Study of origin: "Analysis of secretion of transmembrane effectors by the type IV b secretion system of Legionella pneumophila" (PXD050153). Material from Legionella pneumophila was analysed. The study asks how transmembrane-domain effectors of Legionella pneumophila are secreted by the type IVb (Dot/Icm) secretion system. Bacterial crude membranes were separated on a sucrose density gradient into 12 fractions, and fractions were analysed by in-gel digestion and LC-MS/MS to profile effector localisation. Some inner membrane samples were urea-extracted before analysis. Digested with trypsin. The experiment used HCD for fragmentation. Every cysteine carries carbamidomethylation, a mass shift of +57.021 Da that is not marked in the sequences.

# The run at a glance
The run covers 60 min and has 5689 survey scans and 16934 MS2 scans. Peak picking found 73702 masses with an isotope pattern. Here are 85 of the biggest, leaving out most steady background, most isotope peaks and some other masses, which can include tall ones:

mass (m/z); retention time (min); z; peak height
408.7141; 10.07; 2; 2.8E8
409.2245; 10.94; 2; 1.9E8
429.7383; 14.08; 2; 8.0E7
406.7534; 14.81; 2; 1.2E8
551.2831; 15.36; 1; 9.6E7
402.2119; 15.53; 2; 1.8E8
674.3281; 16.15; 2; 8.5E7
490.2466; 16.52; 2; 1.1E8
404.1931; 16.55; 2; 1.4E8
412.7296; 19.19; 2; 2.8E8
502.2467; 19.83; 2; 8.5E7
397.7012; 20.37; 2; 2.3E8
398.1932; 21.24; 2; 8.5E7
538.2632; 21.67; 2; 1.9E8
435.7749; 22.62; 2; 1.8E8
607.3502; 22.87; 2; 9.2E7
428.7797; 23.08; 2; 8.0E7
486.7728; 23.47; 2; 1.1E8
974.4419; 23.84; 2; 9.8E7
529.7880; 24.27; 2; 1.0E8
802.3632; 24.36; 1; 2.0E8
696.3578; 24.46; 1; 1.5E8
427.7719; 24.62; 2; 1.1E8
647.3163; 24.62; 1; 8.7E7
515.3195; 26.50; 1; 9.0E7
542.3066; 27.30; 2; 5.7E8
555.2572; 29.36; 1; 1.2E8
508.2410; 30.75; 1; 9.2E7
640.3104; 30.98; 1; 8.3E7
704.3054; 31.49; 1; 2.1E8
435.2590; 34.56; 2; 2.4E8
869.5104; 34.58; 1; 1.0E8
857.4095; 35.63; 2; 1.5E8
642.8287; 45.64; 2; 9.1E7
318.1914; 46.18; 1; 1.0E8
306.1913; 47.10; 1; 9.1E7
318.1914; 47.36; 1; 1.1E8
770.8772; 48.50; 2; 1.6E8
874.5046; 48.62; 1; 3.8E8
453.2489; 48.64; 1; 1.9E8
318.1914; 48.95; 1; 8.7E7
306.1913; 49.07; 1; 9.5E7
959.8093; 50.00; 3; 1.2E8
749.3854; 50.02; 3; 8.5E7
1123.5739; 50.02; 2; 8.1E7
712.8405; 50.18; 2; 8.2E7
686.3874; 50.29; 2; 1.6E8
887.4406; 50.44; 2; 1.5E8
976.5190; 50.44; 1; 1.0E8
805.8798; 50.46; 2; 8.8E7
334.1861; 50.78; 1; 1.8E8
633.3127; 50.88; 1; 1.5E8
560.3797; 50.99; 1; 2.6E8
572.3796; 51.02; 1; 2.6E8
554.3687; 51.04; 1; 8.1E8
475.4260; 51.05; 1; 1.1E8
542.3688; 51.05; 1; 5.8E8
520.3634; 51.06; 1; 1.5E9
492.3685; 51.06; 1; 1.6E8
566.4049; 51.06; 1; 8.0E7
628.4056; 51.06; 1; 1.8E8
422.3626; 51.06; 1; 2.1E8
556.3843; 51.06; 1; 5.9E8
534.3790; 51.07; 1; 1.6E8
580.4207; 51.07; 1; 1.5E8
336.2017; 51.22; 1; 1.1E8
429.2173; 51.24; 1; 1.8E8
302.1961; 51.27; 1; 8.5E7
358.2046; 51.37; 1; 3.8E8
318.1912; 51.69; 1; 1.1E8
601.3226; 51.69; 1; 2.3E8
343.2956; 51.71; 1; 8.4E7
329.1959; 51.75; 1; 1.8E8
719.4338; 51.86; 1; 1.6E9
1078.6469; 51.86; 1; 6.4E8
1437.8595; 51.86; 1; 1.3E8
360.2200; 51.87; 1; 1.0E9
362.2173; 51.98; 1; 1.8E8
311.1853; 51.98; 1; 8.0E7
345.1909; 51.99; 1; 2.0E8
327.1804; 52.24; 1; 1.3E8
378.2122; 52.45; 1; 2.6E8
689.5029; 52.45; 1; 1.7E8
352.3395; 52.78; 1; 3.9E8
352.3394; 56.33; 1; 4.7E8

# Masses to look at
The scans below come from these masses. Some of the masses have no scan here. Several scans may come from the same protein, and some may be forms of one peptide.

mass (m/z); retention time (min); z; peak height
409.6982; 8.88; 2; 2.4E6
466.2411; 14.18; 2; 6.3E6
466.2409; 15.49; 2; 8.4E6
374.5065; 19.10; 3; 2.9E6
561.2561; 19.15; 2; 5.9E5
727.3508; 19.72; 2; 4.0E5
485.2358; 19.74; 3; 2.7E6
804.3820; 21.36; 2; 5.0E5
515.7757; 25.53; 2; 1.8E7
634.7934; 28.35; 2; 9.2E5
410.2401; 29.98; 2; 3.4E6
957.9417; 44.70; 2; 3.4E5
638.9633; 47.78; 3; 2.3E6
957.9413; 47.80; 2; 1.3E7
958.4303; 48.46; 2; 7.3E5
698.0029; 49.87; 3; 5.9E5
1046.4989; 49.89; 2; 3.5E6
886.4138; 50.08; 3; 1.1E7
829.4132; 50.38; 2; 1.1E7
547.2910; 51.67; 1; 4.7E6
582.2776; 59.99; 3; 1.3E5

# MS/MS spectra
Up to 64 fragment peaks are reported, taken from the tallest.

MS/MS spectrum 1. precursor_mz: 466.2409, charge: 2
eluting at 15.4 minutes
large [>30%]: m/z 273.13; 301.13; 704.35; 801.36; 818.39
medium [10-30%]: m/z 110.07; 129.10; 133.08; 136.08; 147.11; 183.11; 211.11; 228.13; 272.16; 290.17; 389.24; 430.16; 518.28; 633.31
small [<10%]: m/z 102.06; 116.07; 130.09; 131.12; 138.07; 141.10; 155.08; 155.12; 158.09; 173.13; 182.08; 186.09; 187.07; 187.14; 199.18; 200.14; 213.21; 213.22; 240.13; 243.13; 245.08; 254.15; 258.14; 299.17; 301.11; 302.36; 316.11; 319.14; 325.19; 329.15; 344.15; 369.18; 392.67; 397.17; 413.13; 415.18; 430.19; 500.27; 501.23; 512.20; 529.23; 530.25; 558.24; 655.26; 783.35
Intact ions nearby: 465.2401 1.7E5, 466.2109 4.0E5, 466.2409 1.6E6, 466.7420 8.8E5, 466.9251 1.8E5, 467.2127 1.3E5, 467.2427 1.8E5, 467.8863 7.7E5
Assignment: INADEVE[Methyl]K (prob. 90%)
Protein: ATP synthase subunit alpha 2 (atpA2, Q5ZR99)
Fragment ions:
imm E: 102.06
y1-H2O: 129.10
y1-NH3: 130.09
y1: 147.11
int(NA-CO): 158.09
int(NA): 186.09
int(AD): 187.07
a2: 200.14
b2-NH3: 211.11
b2: 228.13
int(VE[Methyl]): 243.13
int(DE): 245.08
y2-H2O: 272.16
y2: 290.17
b3: 299.17
int(NAD): 301.11
int(ADE): 316.11
int(DEV): 344.15
y3: 389.24
b4-NH3: 397.17
int(ADEV): 415.18
int(NADE): 430.16
y4-H2O: 500.27
y4: 518.28
y5: 633.31
y6: 704.35
y7-NH3: 801.36
y7: 818.39

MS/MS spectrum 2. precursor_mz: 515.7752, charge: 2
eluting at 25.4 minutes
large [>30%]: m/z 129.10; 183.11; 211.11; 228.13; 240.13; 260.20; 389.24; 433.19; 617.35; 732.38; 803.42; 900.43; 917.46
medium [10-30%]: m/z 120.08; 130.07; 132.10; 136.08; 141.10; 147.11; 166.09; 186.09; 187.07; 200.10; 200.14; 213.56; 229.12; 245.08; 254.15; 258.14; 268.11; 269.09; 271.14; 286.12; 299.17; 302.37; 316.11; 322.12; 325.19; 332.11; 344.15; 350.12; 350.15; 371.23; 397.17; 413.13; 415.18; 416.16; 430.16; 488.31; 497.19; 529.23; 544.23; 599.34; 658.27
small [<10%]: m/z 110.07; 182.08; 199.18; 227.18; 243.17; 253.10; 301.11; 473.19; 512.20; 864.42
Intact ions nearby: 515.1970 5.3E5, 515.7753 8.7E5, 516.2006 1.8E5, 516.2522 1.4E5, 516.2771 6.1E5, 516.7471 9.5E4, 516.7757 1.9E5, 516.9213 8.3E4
Relative to scan 1, this peptide measures about 99.07 Da heavier. Shared peaks include that scan's b2 and b3. Shifted by that mass: that scan's y2 to 389.24 (y3 here), y3 to 488.31 (y4 here), y4 to 617.35 (y5 here), y5 to 732.38 (y6 here), y6 to 803.42 (y7 here).
Assignment: INADEVEKL (prob. 99%)
Protein: ATP synthase subunit alpha 2 (atpA2, Q5ZR99)
Fragment ions:
y1: 132.10
int(NA): 186.09
int(AD): 187.07
a2: 200.14
b2-NH3: 211.11
b2: 228.13
int(EV): 229.12
int(EK-H2O): 240.13
y2-NH3: 243.17
int(DE): 245.08
int(EK): 258.14
y2: 260.20
b3: 299.17
int(NAD): 301.11
int(ADE): 316.11
int(DEV): 344.15
y3-H2O: 371.23
y3: 389.24
b4-NH3: 397.17
int(ADEV): 415.18
int(NADE): 430.16
int(DEVE): 473.19
y4: 488.31
y5-H2O: 599.34
y5: 617.35
y6: 732.38
y7: 803.42
y8-NH3: 900.43
y8: 917.46

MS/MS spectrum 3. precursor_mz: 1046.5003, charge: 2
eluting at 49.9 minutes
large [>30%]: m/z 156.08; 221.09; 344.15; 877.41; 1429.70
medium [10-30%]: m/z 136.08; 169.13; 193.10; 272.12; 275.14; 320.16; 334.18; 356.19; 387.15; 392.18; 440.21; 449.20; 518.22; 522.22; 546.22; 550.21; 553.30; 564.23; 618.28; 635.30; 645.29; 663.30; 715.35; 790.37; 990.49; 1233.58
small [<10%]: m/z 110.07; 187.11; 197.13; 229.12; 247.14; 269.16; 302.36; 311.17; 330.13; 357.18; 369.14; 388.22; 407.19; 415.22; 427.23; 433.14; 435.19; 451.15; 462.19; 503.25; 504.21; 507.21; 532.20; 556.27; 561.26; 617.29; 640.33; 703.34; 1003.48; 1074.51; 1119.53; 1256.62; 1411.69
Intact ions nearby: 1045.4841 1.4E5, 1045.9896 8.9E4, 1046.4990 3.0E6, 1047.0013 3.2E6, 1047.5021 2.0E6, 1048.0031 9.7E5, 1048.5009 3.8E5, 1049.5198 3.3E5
Assignment: GYLDDVPVNEISSFEASLH (prob. 99%)
Protein: ATP synthase subunit alpha 2 (atpA2, Q5ZR99)
Fragment ions:
imm H: 110.07
imm Y: 136.08
y1: 156.08
int(VP-CO): 169.13
a2: 193.10
int(VP): 197.13
b2: 221.09
int(LD): 229.12
y2: 269.16
int(PVN): 311.17
int(DDV): 330.13
b3: 334.18
int(LDD): 344.15
y3: 356.19
int(NEI): 357.18
int(YLD): 392.18
y4: 427.23
int(SFEA): 435.19
int(PVNE): 440.21
b4: 449.20
int(YLDD): 507.21
b5-H2O: 546.22
int(PVNEI): 553.30
y5: 556.27
b5: 564.23
y11 2+: 617.29
a6: 635.30
int(PVNEIS): 640.33
b6-H2O: 645.29
b6: 663.30
y6: 703.34
y13 2+: 715.35
y7: 790.37
y8: 877.41
y9: 990.49
y10: 1119.53
y11: 1233.58
y13-H2O: 1411.69
y13: 1429.70

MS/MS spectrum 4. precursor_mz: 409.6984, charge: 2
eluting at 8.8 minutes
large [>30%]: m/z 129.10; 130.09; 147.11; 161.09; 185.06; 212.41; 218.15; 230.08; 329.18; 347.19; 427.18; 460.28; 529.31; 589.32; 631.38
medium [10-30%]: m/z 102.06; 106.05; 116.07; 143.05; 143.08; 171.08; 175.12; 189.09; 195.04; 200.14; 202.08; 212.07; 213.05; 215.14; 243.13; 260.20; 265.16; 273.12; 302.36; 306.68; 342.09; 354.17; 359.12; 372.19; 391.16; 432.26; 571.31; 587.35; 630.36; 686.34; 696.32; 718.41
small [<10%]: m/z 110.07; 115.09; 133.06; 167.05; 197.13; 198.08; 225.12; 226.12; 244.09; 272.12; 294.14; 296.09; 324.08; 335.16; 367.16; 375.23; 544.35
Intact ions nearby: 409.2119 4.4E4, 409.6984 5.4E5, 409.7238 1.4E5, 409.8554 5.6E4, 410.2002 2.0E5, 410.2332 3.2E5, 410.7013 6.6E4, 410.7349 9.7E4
Assignment: DNEIEAK (prob. 99%)
Protein: ATP synthase subunit alpha 2 (atpA2, Q5ZR99)
Fragment ions:
imm E: 102.06
y1-H2O: 129.10
y1-NH3: 130.09
y1: 147.11
y2-H2O: 200.14
a2: 202.08
b2-H2O: 212.07
b2-NH3: 213.05
int(EI-CO): 215.14
y2: 218.15
int(EI-H2O): 225.12
b2: 230.08
int(EI): 243.13
int(NE): 244.09
y3-H2O: 329.18
b3-NH3: 342.09
y3: 347.19
b3: 359.12
y4: 460.28
y5-H2O: 571.31
y5: 589.32
y6-NH3: 686.34

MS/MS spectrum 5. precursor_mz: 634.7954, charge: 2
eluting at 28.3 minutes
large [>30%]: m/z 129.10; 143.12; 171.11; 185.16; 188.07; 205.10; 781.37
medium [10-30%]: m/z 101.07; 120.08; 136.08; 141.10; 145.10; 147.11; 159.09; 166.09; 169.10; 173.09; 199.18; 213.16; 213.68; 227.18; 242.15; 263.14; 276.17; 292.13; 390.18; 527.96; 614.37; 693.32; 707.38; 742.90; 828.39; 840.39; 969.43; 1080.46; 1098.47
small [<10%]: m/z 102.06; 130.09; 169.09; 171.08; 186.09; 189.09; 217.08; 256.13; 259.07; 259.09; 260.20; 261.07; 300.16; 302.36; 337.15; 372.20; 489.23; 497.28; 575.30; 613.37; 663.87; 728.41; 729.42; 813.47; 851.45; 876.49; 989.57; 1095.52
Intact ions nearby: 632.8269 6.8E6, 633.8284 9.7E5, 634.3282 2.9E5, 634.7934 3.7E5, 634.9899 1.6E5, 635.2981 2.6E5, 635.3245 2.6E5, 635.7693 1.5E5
Assignment: AVEEFKN[Deamidated]TGSW (prob. 95%)
Protein: ATP synthase subunit alpha 2 (atpA2, Q5ZR99)
Fragment ions:
imm E: 102.06
imm F: 120.08
a2: 143.12
imm W: 159.09
b2: 171.11
y1: 205.10
y2: 292.13
b3: 300.16
b9 2+: 489.23
y6: 693.32
y7: 840.39
y8: 969.43
y9-H2O: 1080.46
y9: 1098.47

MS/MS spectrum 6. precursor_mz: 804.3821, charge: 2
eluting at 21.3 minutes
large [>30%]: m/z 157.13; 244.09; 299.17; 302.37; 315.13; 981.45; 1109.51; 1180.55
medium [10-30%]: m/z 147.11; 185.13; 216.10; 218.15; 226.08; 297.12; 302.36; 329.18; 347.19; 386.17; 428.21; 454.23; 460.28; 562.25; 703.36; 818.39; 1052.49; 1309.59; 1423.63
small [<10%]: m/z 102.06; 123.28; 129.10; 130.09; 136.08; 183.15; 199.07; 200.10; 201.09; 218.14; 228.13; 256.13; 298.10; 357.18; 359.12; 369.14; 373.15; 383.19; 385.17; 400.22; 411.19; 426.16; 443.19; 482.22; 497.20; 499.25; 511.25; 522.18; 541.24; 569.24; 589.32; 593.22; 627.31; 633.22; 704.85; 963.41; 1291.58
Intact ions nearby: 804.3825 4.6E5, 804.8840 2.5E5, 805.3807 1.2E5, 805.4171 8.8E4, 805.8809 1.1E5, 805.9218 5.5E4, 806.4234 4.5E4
Against scan 4, this peptide measures about 789.37 Da heavier. The peaks in common include that scan's y1, y2, y3, y4 and y5.
Assignment: AINEAGAYDNEIEAK (prob. 99%)
Protein: ATP synthase subunit alpha 2 (atpA2, Q5ZR99)
Fragment ions:
imm E: 102.06
y1-H2O: 129.10
y1-NH3: 130.09
imm Y: 136.08
y1: 147.11
a2: 157.13
b2: 185.13
int(AGA): 200.10
int(EA): 201.09
int(NE-CO): 216.10
y2: 218.15
int(NE-H2O): 226.08
int(IN): 228.13
int(NE): 244.09
int(NEA-H2O): 297.12
b3: 299.17
int(NEA): 315.13
y3-H2O: 329.18
y3: 347.19
int(INE): 357.18
int(DNE): 359.12
a4: 400.22
b4-NH3: 411.19
b4: 428.21
y4: 460.28
b5-NH3: 482.22
b5: 499.25
int(YDNE): 522.18
y5: 589.32
b7: 627.31
y6: 703.36
y7: 818.39
y8: 981.45
y9: 1052.49
y10: 1109.51
y11: 1180.55
y12-H2O: 1291.58
y12: 1309.59
y13: 1423.63

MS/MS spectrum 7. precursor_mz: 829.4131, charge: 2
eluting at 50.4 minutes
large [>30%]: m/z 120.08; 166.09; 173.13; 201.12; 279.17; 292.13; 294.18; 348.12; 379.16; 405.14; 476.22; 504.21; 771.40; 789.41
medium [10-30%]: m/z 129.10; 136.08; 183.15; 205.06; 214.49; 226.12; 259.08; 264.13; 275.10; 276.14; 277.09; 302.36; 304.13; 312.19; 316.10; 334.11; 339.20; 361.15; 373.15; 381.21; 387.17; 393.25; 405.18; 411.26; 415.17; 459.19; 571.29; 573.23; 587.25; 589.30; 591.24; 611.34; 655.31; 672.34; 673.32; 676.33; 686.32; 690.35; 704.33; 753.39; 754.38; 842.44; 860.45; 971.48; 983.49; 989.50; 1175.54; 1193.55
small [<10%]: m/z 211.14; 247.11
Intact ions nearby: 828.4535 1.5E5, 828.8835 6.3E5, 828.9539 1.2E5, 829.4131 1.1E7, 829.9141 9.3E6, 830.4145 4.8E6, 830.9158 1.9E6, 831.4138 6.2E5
Assignment: QYSPLTVAEM[Oxidation]GVSLF (prob. 99%)
Protein: ATP synthase subunit alpha 2 (atpA2, Q5ZR99)
Fragment ions:
imm F: 120.08
imm Y: 136.08
y1: 166.09
int(TV-CO): 173.13
int(PL-CO): 183.15
int(TV): 201.12
int(M[Oxidation]G): 205.06
int(PL): 211.14
int(EM[Oxidation]-H2O): 259.08
a2: 264.13
b2-NH3: 275.10
int(EM[Oxidation]): 277.09
y2: 279.17
b2: 292.13
int(PLT-H2O): 294.18
int(M[Oxidation]GV): 304.13
int(PLT): 312.19
int(EM[Oxidation]G-H2O): 316.10
int(EM[Oxidation]G): 334.11
int(AEM[Oxidation]): 348.12
b3-H2O: 361.15
b3: 379.16
int(AEM[Oxidation]G): 405.14
int(PLTV): 411.26
b4-NH3: 459.19
b4: 476.22
b5-H2O: 571.29
b5: 589.30
int(PLTVAE): 611.34
b6-H2O: 672.34
b6-NH3: 673.32
b6: 690.35
b7-H2O: 771.40
b7: 789.41
b8-H2O: 842.44
b8: 860.45
b9-H2O: 971.48
b9: 989.50
b11-H2O: 1175.54
b11: 1193.55

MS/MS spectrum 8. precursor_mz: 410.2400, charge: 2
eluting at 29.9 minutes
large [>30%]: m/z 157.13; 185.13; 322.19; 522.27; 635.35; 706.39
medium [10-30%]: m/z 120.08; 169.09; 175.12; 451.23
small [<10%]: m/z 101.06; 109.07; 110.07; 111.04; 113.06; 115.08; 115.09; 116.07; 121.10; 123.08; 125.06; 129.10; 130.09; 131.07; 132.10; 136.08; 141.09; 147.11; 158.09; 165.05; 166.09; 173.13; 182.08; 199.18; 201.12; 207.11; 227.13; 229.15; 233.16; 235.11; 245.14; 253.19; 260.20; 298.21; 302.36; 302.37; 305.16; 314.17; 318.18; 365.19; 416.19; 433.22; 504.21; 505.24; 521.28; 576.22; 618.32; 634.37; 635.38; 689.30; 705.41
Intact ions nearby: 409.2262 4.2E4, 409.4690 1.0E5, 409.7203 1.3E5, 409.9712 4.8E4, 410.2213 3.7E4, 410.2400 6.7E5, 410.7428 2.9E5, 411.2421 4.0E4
Assignment: LALAQ[Deamidated]FR (prob. 99%)
Protein: ATP synthase subunit alpha 2 (atpA2, Q5ZR99)
Fragment ions:
imm F: 120.08
a2: 157.13
y1-NH3: 158.09
y1: 175.12
b2: 185.13
b3: 298.21
y2-NH3: 305.16
int(LAQ[Deamidated]): 314.17
y5 2+: 318.18
y2: 322.19
y3-H2O: 433.22
y3: 451.23
y4-NH3: 505.24
y4: 522.27
y5-NH3: 618.32
y5: 635.35
y6: 706.39

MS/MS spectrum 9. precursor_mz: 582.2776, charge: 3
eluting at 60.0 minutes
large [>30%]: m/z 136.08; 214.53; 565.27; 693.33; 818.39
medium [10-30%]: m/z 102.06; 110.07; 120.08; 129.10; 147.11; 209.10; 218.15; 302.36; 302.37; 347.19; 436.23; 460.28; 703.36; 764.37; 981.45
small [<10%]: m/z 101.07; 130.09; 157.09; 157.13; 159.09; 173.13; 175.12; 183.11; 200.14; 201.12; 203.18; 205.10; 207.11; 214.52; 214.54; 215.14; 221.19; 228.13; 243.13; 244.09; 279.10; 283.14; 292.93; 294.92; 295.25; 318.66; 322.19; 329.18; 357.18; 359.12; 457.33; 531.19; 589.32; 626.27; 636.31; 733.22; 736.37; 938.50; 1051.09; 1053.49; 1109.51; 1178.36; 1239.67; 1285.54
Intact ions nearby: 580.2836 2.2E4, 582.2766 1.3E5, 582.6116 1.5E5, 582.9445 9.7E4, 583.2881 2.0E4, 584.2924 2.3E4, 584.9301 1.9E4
Against scan 6, this peptide measures about 137.06 Da heavier. Shared peaks include that scan's y2, y3, y4, y5, y6, y7, y8 and y10. Moved by the same mass: scan 6's b2 to 322.19 (b3 here), b3 to 436.23 (b4 here), b4 to 565.27 (b5 here), b5 to 636.31 (b6 here), b7 to 764.37 (b8 here).
Assignment: HAINEAGAYDNEIEAK (prob. 99%)
Protein: ATP synthase subunit alpha 2 (atpA2, Q5ZR99)
Fragment ions:
imm E: 102.06
imm H: 110.07
y1-H2O: 129.10
y1-NH3: 130.09
imm Y: 136.08
y1: 147.11
y2-H2O: 200.14
y2-NH3: 201.12
b2: 209.10
int(EI-CO): 215.14
y2: 218.15
int(IN): 228.13
int(EI): 243.13
int(NE): 244.09
int(YD): 279.10
b5 2+: 283.14
b6 2+: 318.66
b3: 322.19
y3-H2O: 329.18
y3: 347.19
int(INE): 357.18
int(DNE): 359.12
b4: 436.23
y4: 460.28
b5: 565.27
y5: 589.32
b6: 636.31
b7: 693.33
y6: 703.36
a8: 736.37
b8: 764.37
y7: 818.39
y8: 981.45
y10: 1109.51
b12: 1285.54

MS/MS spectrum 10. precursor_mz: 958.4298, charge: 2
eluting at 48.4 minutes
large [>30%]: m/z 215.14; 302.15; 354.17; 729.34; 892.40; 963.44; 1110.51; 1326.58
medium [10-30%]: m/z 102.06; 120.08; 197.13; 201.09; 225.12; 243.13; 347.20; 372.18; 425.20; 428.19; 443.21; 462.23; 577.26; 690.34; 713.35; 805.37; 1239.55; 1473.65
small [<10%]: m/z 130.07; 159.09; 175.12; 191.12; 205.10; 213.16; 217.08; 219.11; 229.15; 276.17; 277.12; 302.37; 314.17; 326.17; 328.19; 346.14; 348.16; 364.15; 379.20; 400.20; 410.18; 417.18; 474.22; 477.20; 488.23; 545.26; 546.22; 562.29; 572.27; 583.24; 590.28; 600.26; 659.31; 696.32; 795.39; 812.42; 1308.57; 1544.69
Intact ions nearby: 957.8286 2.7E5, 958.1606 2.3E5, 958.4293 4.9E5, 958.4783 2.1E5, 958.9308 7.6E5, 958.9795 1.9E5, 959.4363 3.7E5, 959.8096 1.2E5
Assignment: ELEAFSQ[Deamidated]FASDLDDATR (prob. 99%)
Protein: ATP synthase subunit alpha 2 (atpA2, Q5ZR99)
Fragment ions:
a1: 102.06
imm F: 120.08
y1: 175.12
int(AF-CO): 191.12
int(EA): 201.09
a2: 215.14
int(SQ[Deamidated]): 217.08
int(AF): 219.11
b2-H2O: 225.12
b2: 243.13
y2: 276.17
int(Q[Deamidated]F): 277.12
int(LEA): 314.17
int(FSQ[Deamidated]-H2O): 346.14
y3: 347.20
int(EAF): 348.16
b3-H2O: 354.17
int(FSQ[Deamidated]): 364.15
b3: 372.18
b4-H2O: 425.20
b4: 443.21
y4: 462.23
a5: 562.29
b5-H2O: 572.27
y5: 577.26
b5: 590.28
b6-H2O: 659.31
y6: 690.34
y7: 805.37
y8: 892.40
y9: 963.44
y10: 1110.51
y11: 1239.55
y12-H2O: 1308.57
y12: 1326.58
y13: 1473.65
y14: 1544.69

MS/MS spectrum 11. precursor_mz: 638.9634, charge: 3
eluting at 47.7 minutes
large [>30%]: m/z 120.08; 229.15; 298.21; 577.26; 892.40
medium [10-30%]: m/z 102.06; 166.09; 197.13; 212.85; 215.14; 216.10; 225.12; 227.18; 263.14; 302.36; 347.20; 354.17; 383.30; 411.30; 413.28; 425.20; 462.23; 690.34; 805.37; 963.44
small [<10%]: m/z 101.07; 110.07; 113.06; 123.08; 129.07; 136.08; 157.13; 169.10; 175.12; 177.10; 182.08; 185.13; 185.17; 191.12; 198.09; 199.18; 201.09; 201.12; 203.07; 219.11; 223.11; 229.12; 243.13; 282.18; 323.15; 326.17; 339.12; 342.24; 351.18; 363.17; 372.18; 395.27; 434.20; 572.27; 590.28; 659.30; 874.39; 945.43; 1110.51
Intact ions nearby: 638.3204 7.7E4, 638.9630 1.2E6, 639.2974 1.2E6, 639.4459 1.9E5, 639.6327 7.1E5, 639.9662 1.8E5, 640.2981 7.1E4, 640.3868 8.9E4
Relative to scan 10, this peptide measures about 0.98 Da lighter. Recurring here: scan 10's b5, y1, y3, y4, y5, y6, y8 and y9.
Assignment: ELEAFSQFASDLDDATR (prob. 99%)
Protein: ATP synthase subunit alpha 2 (atpA2, Q5ZR99)
Fragment ions:
imm Q: 101.07
a1: 102.06
imm F: 120.08
y1: 175.12
int(AF-CO): 191.12
int(SQ-H2O): 198.09
int(EA): 201.09
int(DL-CO): 201.12
int(SD): 203.07
a2: 215.14
int(SQ): 216.10
int(AF): 219.11
y4-NH3 2+: 223.11
b2-H2O: 225.12
int(DL): 229.12
b2: 243.13
y3: 347.20
b3-H2O: 354.17
int(FSQ): 363.17
b3: 372.18
b4-H2O: 425.20
int(AFSQ): 434.20
y4: 462.23
b5-H2O: 572.27
y5: 577.26
b5: 590.28
b6-H2O: 659.30
y6: 690.34
b7: 805.37
y8-H2O: 874.39
y8: 892.40
y9-H2O: 945.43
y9: 963.44
b10: 1110.51

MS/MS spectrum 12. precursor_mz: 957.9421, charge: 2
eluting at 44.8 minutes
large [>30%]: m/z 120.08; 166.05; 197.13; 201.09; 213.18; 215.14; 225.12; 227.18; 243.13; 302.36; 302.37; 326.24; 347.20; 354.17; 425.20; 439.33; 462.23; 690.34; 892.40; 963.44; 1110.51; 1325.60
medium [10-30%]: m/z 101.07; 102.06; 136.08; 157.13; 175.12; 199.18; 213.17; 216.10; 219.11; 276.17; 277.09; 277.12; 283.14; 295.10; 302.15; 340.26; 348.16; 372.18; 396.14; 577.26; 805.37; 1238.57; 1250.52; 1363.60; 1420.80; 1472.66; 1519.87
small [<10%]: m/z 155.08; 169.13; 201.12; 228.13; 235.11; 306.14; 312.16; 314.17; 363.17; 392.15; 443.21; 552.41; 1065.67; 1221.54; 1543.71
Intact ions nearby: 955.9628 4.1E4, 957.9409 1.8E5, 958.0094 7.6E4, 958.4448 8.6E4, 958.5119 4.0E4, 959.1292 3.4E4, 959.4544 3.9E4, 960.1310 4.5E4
Same neutral mass as scan 11, in a different charge state, but 3 min earlier. The peaks in common include scan 11's b10, y1, y3, y4, y5, y6, y8 and y9.
Assignment: ELEAFSQFASDLDDATR (prob. 99%)
Protein: ATP synthase subunit alpha 2 (atpA2, Q5ZR99)
Fragment ions:
imm Q: 101.07
a1: 102.06
imm F: 120.08
y1: 175.12
int(EA): 201.09
a2: 215.14
int(SQ): 216.10
int(AF): 219.11
b2-H2O: 225.12
int(FS): 235.11
b2: 243.13
y2: 276.17
int(AFS): 306.14
int(LEA): 314.17
y3: 347.20
int(EAF): 348.16
b3-H2O: 354.17
int(FSQ): 363.17
b3: 372.18
b4-H2O: 425.20
b4: 443.21
y4: 462.23
y5: 577.26
y6: 690.34
b7: 805.37
y8: 892.40
y9: 963.44
b10: 1110.51
y11-NH3: 1221.54
y11: 1238.57
y12: 1325.60
y13: 1472.66
y14: 1543.71

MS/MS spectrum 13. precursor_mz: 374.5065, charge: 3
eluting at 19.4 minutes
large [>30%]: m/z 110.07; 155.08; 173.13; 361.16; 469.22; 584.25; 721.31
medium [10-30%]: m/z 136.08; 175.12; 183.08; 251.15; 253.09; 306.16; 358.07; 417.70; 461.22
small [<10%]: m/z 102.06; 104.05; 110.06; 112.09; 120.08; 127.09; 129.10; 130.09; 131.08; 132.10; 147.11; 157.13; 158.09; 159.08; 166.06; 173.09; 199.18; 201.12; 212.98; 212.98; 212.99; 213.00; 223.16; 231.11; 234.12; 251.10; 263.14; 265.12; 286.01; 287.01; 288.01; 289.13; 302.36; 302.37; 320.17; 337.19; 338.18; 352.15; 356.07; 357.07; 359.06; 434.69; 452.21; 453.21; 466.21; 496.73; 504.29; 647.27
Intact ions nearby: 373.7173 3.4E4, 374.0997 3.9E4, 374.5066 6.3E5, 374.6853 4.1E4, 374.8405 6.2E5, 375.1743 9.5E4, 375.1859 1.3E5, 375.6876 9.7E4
Assignment: EASLHDYMR (prob. 99%)
Protein: ATP synthase subunit alpha 2 (atpA2, Q5ZR99)
Fragment ions:
a1: 102.06
imm M: 104.05
imm H: 110.07
imm R-NH3: 112.09
int(AS-CO): 131.08
imm Y: 136.08
y1-NH3: 158.09
int(AS): 159.08
a2: 173.09
int(SL-CO): 173.13
y1: 175.12
b2-H2O: 183.08
int(SL): 201.12
int(LH-CO): 223.16
int(LH): 251.15
int(HD): 253.09
y2-NH3: 289.13
y2: 306.16
int(SLH-H2O): 320.17
int(SLH): 338.18
y5-H2O 2+: 352.15
y5 2+: 361.16
y6 2+: 417.70
y7-H2O 2+: 452.21
int(SLHD): 453.21
y7 2+: 461.22
y3: 469.22
y8 2+: 496.73
y4: 584.25
y5: 721.31

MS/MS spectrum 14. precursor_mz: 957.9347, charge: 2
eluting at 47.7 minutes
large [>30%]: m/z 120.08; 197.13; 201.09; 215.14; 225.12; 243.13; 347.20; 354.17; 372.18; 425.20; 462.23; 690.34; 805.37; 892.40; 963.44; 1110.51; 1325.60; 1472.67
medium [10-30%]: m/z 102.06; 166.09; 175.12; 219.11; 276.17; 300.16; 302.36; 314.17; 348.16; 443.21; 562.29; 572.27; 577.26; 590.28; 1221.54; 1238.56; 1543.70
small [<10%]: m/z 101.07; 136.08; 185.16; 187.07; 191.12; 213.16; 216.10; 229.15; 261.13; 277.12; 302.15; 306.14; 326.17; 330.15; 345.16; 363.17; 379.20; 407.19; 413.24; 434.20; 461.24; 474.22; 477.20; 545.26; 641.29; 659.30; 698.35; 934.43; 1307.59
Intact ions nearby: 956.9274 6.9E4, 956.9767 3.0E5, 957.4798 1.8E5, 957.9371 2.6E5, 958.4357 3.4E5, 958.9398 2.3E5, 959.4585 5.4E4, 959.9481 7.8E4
Same neutral mass as scan 11, in a different charge state and at about the same time. Shared peaks include that scan's b10, y1, y3, y4, y5, y6, y8 and y9.
Assignment: ELEAFSQFASDLDDATR (prob. 90%)
Protein: ATP synthase subunit alpha 2 (atpA2, Q5ZR99)
Fragment ions:
imm Q: 101.07
a1: 102.06
imm F: 120.08
y1: 175.12
int(DA): 187.07
int(AF-CO): 191.12
int(EA): 201.09
a2: 215.14
int(SQ): 216.10
int(AF): 219.11
b2-H2O: 225.12
b2: 243.13
y2: 276.17
int(AFS): 306.14
int(LEA): 314.17
int(EAF-H2O): 330.15
int(FSQ-H2O): 345.16
y3: 347.20
int(EAF): 348.16
b3-H2O: 354.17
int(FSQ): 363.17
b3: 372.18
b4-H2O: 425.20
int(AFSQ): 434.20
b4: 443.21
int(LEAF): 461.24
y4: 462.23
a5: 562.29
b5-H2O: 572.27
y5: 577.26
b5: 590.28
b6-H2O: 659.30
y6: 690.34
b7: 805.37
y8: 892.40
b8-H2O: 934.43
y9: 963.44
b10: 1110.51
y11-NH3: 1221.54
y11: 1238.56
y12-H2O: 1307.59
y12: 1325.60
y13: 1472.67
y14: 1543.70

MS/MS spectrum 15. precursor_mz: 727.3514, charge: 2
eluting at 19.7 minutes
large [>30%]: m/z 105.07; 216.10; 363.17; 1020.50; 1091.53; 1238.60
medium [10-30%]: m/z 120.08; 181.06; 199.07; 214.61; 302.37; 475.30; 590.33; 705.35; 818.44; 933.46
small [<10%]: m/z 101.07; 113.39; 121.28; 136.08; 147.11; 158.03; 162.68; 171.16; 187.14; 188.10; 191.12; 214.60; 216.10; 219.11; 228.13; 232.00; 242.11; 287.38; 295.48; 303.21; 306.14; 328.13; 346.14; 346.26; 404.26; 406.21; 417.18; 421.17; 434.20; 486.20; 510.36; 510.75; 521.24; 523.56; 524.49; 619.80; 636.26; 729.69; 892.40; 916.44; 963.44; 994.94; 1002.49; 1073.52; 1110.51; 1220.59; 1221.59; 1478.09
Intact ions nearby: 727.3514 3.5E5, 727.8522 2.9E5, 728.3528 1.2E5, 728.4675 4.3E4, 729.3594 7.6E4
Assignment: SQFASDLDDATRK (prob. 99%)
Protein: ATP synthase subunit alpha 2 (atpA2, Q5ZR99)
Fragment ions:
imm Q: 101.07
imm F: 120.08
y1: 147.11
a2: 188.10
int(FA-CO): 191.12
b2-NH3: 199.07
b2: 216.10
int(FA): 219.11
y2: 303.21
int(FAS): 306.14
b3-NH3: 346.14
b3: 363.17
y3: 404.26
a4: 406.21
b4-NH3: 417.18
int(FASD): 421.17
b4: 434.20
y4: 475.30
y9 2+: 510.75
b5: 521.24
y5: 590.33
y11 2+: 619.80
b6: 636.26
y6: 705.35
y7: 818.44
y8-NH3: 916.44
y8: 933.46
y9-H2O: 1002.49
y9: 1020.50
y10-H2O: 1073.52
y10: 1091.53
y11-H2O: 1220.59
y11: 1238.60

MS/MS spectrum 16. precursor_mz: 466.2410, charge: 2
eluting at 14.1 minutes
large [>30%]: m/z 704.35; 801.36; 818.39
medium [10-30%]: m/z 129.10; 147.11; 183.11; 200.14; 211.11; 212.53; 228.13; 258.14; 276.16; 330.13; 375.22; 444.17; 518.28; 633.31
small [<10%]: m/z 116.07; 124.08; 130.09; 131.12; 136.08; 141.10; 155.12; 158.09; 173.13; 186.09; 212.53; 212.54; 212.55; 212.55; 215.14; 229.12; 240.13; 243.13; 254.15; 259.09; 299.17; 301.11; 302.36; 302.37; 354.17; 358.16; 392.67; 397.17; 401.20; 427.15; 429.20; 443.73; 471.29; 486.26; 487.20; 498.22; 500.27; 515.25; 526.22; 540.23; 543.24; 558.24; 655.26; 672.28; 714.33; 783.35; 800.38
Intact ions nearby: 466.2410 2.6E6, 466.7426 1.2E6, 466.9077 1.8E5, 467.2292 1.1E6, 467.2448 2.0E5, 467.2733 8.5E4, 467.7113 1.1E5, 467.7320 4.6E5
The same precursor as scan 1. A modification may sit on another residue here, which would move the fragments between the two sites. Recurring here: that scan's b2, b3, y1, y4, y5, y6 and y7.
Assignment: INADE[Methyl]VEK (prob. 90%)
Protein: ATP synthase subunit alpha 2 (atpA2, Q5ZR99)
Fragment ions:
y1-H2O: 129.10
y1-NH3: 130.09
y1: 147.11
int(NA-CO): 158.09
int(NA): 186.09
a2: 200.14
b2-NH3: 211.11
int(E[Methyl]V-CO): 215.14
b2: 228.13
int(VE): 229.12
int(E[Methyl]V): 243.13
y2-H2O: 258.14
int(DE[Methyl]): 259.09
y2: 276.16
b3: 299.17
int(NAD): 301.11
int(ADE[Methyl]): 330.13
int(DE[Methyl]V): 358.16
y3: 375.22
b4-NH3: 397.17
int(ADE[Methyl]V): 429.20
int(NADE[Methyl]): 444.17
int(DE[Methyl]VE): 487.20
y4-H2O: 500.27
y4: 518.28
b5-NH3: 540.23
y5: 633.31
y6: 704.35
y7-H2O: 800.38
y7-NH3: 801.36
y7: 818.39

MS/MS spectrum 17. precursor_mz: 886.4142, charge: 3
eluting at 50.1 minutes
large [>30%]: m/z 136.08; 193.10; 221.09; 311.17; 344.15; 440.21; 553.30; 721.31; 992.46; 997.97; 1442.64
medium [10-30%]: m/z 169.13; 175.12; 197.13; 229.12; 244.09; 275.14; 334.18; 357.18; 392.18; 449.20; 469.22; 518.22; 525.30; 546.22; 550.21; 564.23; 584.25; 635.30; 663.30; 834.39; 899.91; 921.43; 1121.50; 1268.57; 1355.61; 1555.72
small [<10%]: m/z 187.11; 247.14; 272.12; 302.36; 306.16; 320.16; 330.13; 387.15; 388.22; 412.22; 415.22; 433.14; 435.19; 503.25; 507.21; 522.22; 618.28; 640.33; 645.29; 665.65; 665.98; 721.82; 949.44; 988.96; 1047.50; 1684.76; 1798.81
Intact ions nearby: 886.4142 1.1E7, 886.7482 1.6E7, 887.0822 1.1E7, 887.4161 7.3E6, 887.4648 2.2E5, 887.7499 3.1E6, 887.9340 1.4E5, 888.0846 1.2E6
Relative to scan 3, this peptide measures about 565.23 Da heavier. The peaks in common include scan 3's b2, b3, b4, b5 and b6. Shifted by that mass: scan 3's y1 to 721.31 (y5 here), y2 to 834.39 (y6 here), y3 to 921.43 (y7 here), y4 to 992.46 (y8 here), y5 to 1121.50 (y9 here).
Assignment: GYLDDVPVNEISSFEASLHDYMR (prob. 99%)
Protein: ATP synthase subunit alpha 2 (atpA2, Q5ZR99)
Fragment ions:
imm Y: 136.08
int(VP-CO): 169.13
y1: 175.12
a2: 193.10
int(VP): 197.13
b2: 221.09
int(LD): 229.12
int(NE): 244.09
y2: 306.16
int(PVN): 311.17
int(DDV): 330.13
b3: 334.18
int(LDD): 344.15
int(NEI): 357.18
int(YLD): 392.18
int(SFEA): 435.19
int(PVNE): 440.21
b4: 449.20
y3: 469.22
int(YLDD): 507.21
b5-H2O: 546.22
int(PVNEI): 553.30
b5: 564.23
y4: 584.25
a6: 635.30
int(PVNEIS): 640.33
b6-H2O: 645.29
b6: 663.30
y5: 721.31
y12 2+: 721.82
y6: 834.39
y15 2+: 899.91
y7: 921.43
y16 2+: 949.44
y17-H2O 2+: 988.96
y8: 992.46
y17 2+: 997.97
y18 2+: 1047.50
y9: 1121.50
y10: 1268.57
y11: 1355.61
y12: 1442.64
y13: 1555.72
y14: 1684.76
y15: 1798.81

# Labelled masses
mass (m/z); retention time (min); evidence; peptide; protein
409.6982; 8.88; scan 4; DNEIEAK; atpA2
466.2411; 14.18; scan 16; INADE[Methyl]VEK; atpA2
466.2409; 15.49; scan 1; INADEVE[Methyl]K; atpA2
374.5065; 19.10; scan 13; EASLHDYMR; atpA2
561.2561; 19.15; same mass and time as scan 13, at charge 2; EASLHDYMR; atpA2
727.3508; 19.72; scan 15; SQFASDLDDATRK; atpA2
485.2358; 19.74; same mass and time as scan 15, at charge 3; SQFASDLDDATRK; atpA2
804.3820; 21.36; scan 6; AINEAGAYDNEIEAK; atpA2
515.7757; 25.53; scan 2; INADEVEKL; atpA2
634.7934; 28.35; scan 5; AVEEFKN[Deamidated]TGSW; atpA2
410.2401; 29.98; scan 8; LALAQ[Deamidated]FR; atpA2
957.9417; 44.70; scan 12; ELEAFSQFASDLDDATR; atpA2
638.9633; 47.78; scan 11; ELEAFSQFASDLDDATR; atpA2
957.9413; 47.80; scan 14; ELEAFSQFASDLDDATR; atpA2
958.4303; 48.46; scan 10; ELEAFSQ[Deamidated]FASDLDDATR; atpA2
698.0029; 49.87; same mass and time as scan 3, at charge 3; GYLDDVPVNEISSFEASLH; atpA2
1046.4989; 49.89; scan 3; GYLDDVPVNEISSFEASLH; atpA2
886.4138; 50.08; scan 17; GYLDDVPVNEISSFEASLHDYMR; atpA2
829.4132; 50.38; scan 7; QYSPLTVAEM[Oxidation]GVSLF; atpA2
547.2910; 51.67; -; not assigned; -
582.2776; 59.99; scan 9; HAINEAGAYDNEIEAK; atpA2

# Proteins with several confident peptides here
- Scans 1, 2, 3, 4, 5, 6, 7, 8, 9, 10, 11, 12, 13, 14, 15, 16 and 17: 13 peptides of ATP synthase subunit alpha 2 (atpA2, Q5ZR99). These scans cover residues 308-316, 399-423, 439-453, 458-480, 488-503 and 507-517 of its 517 residues.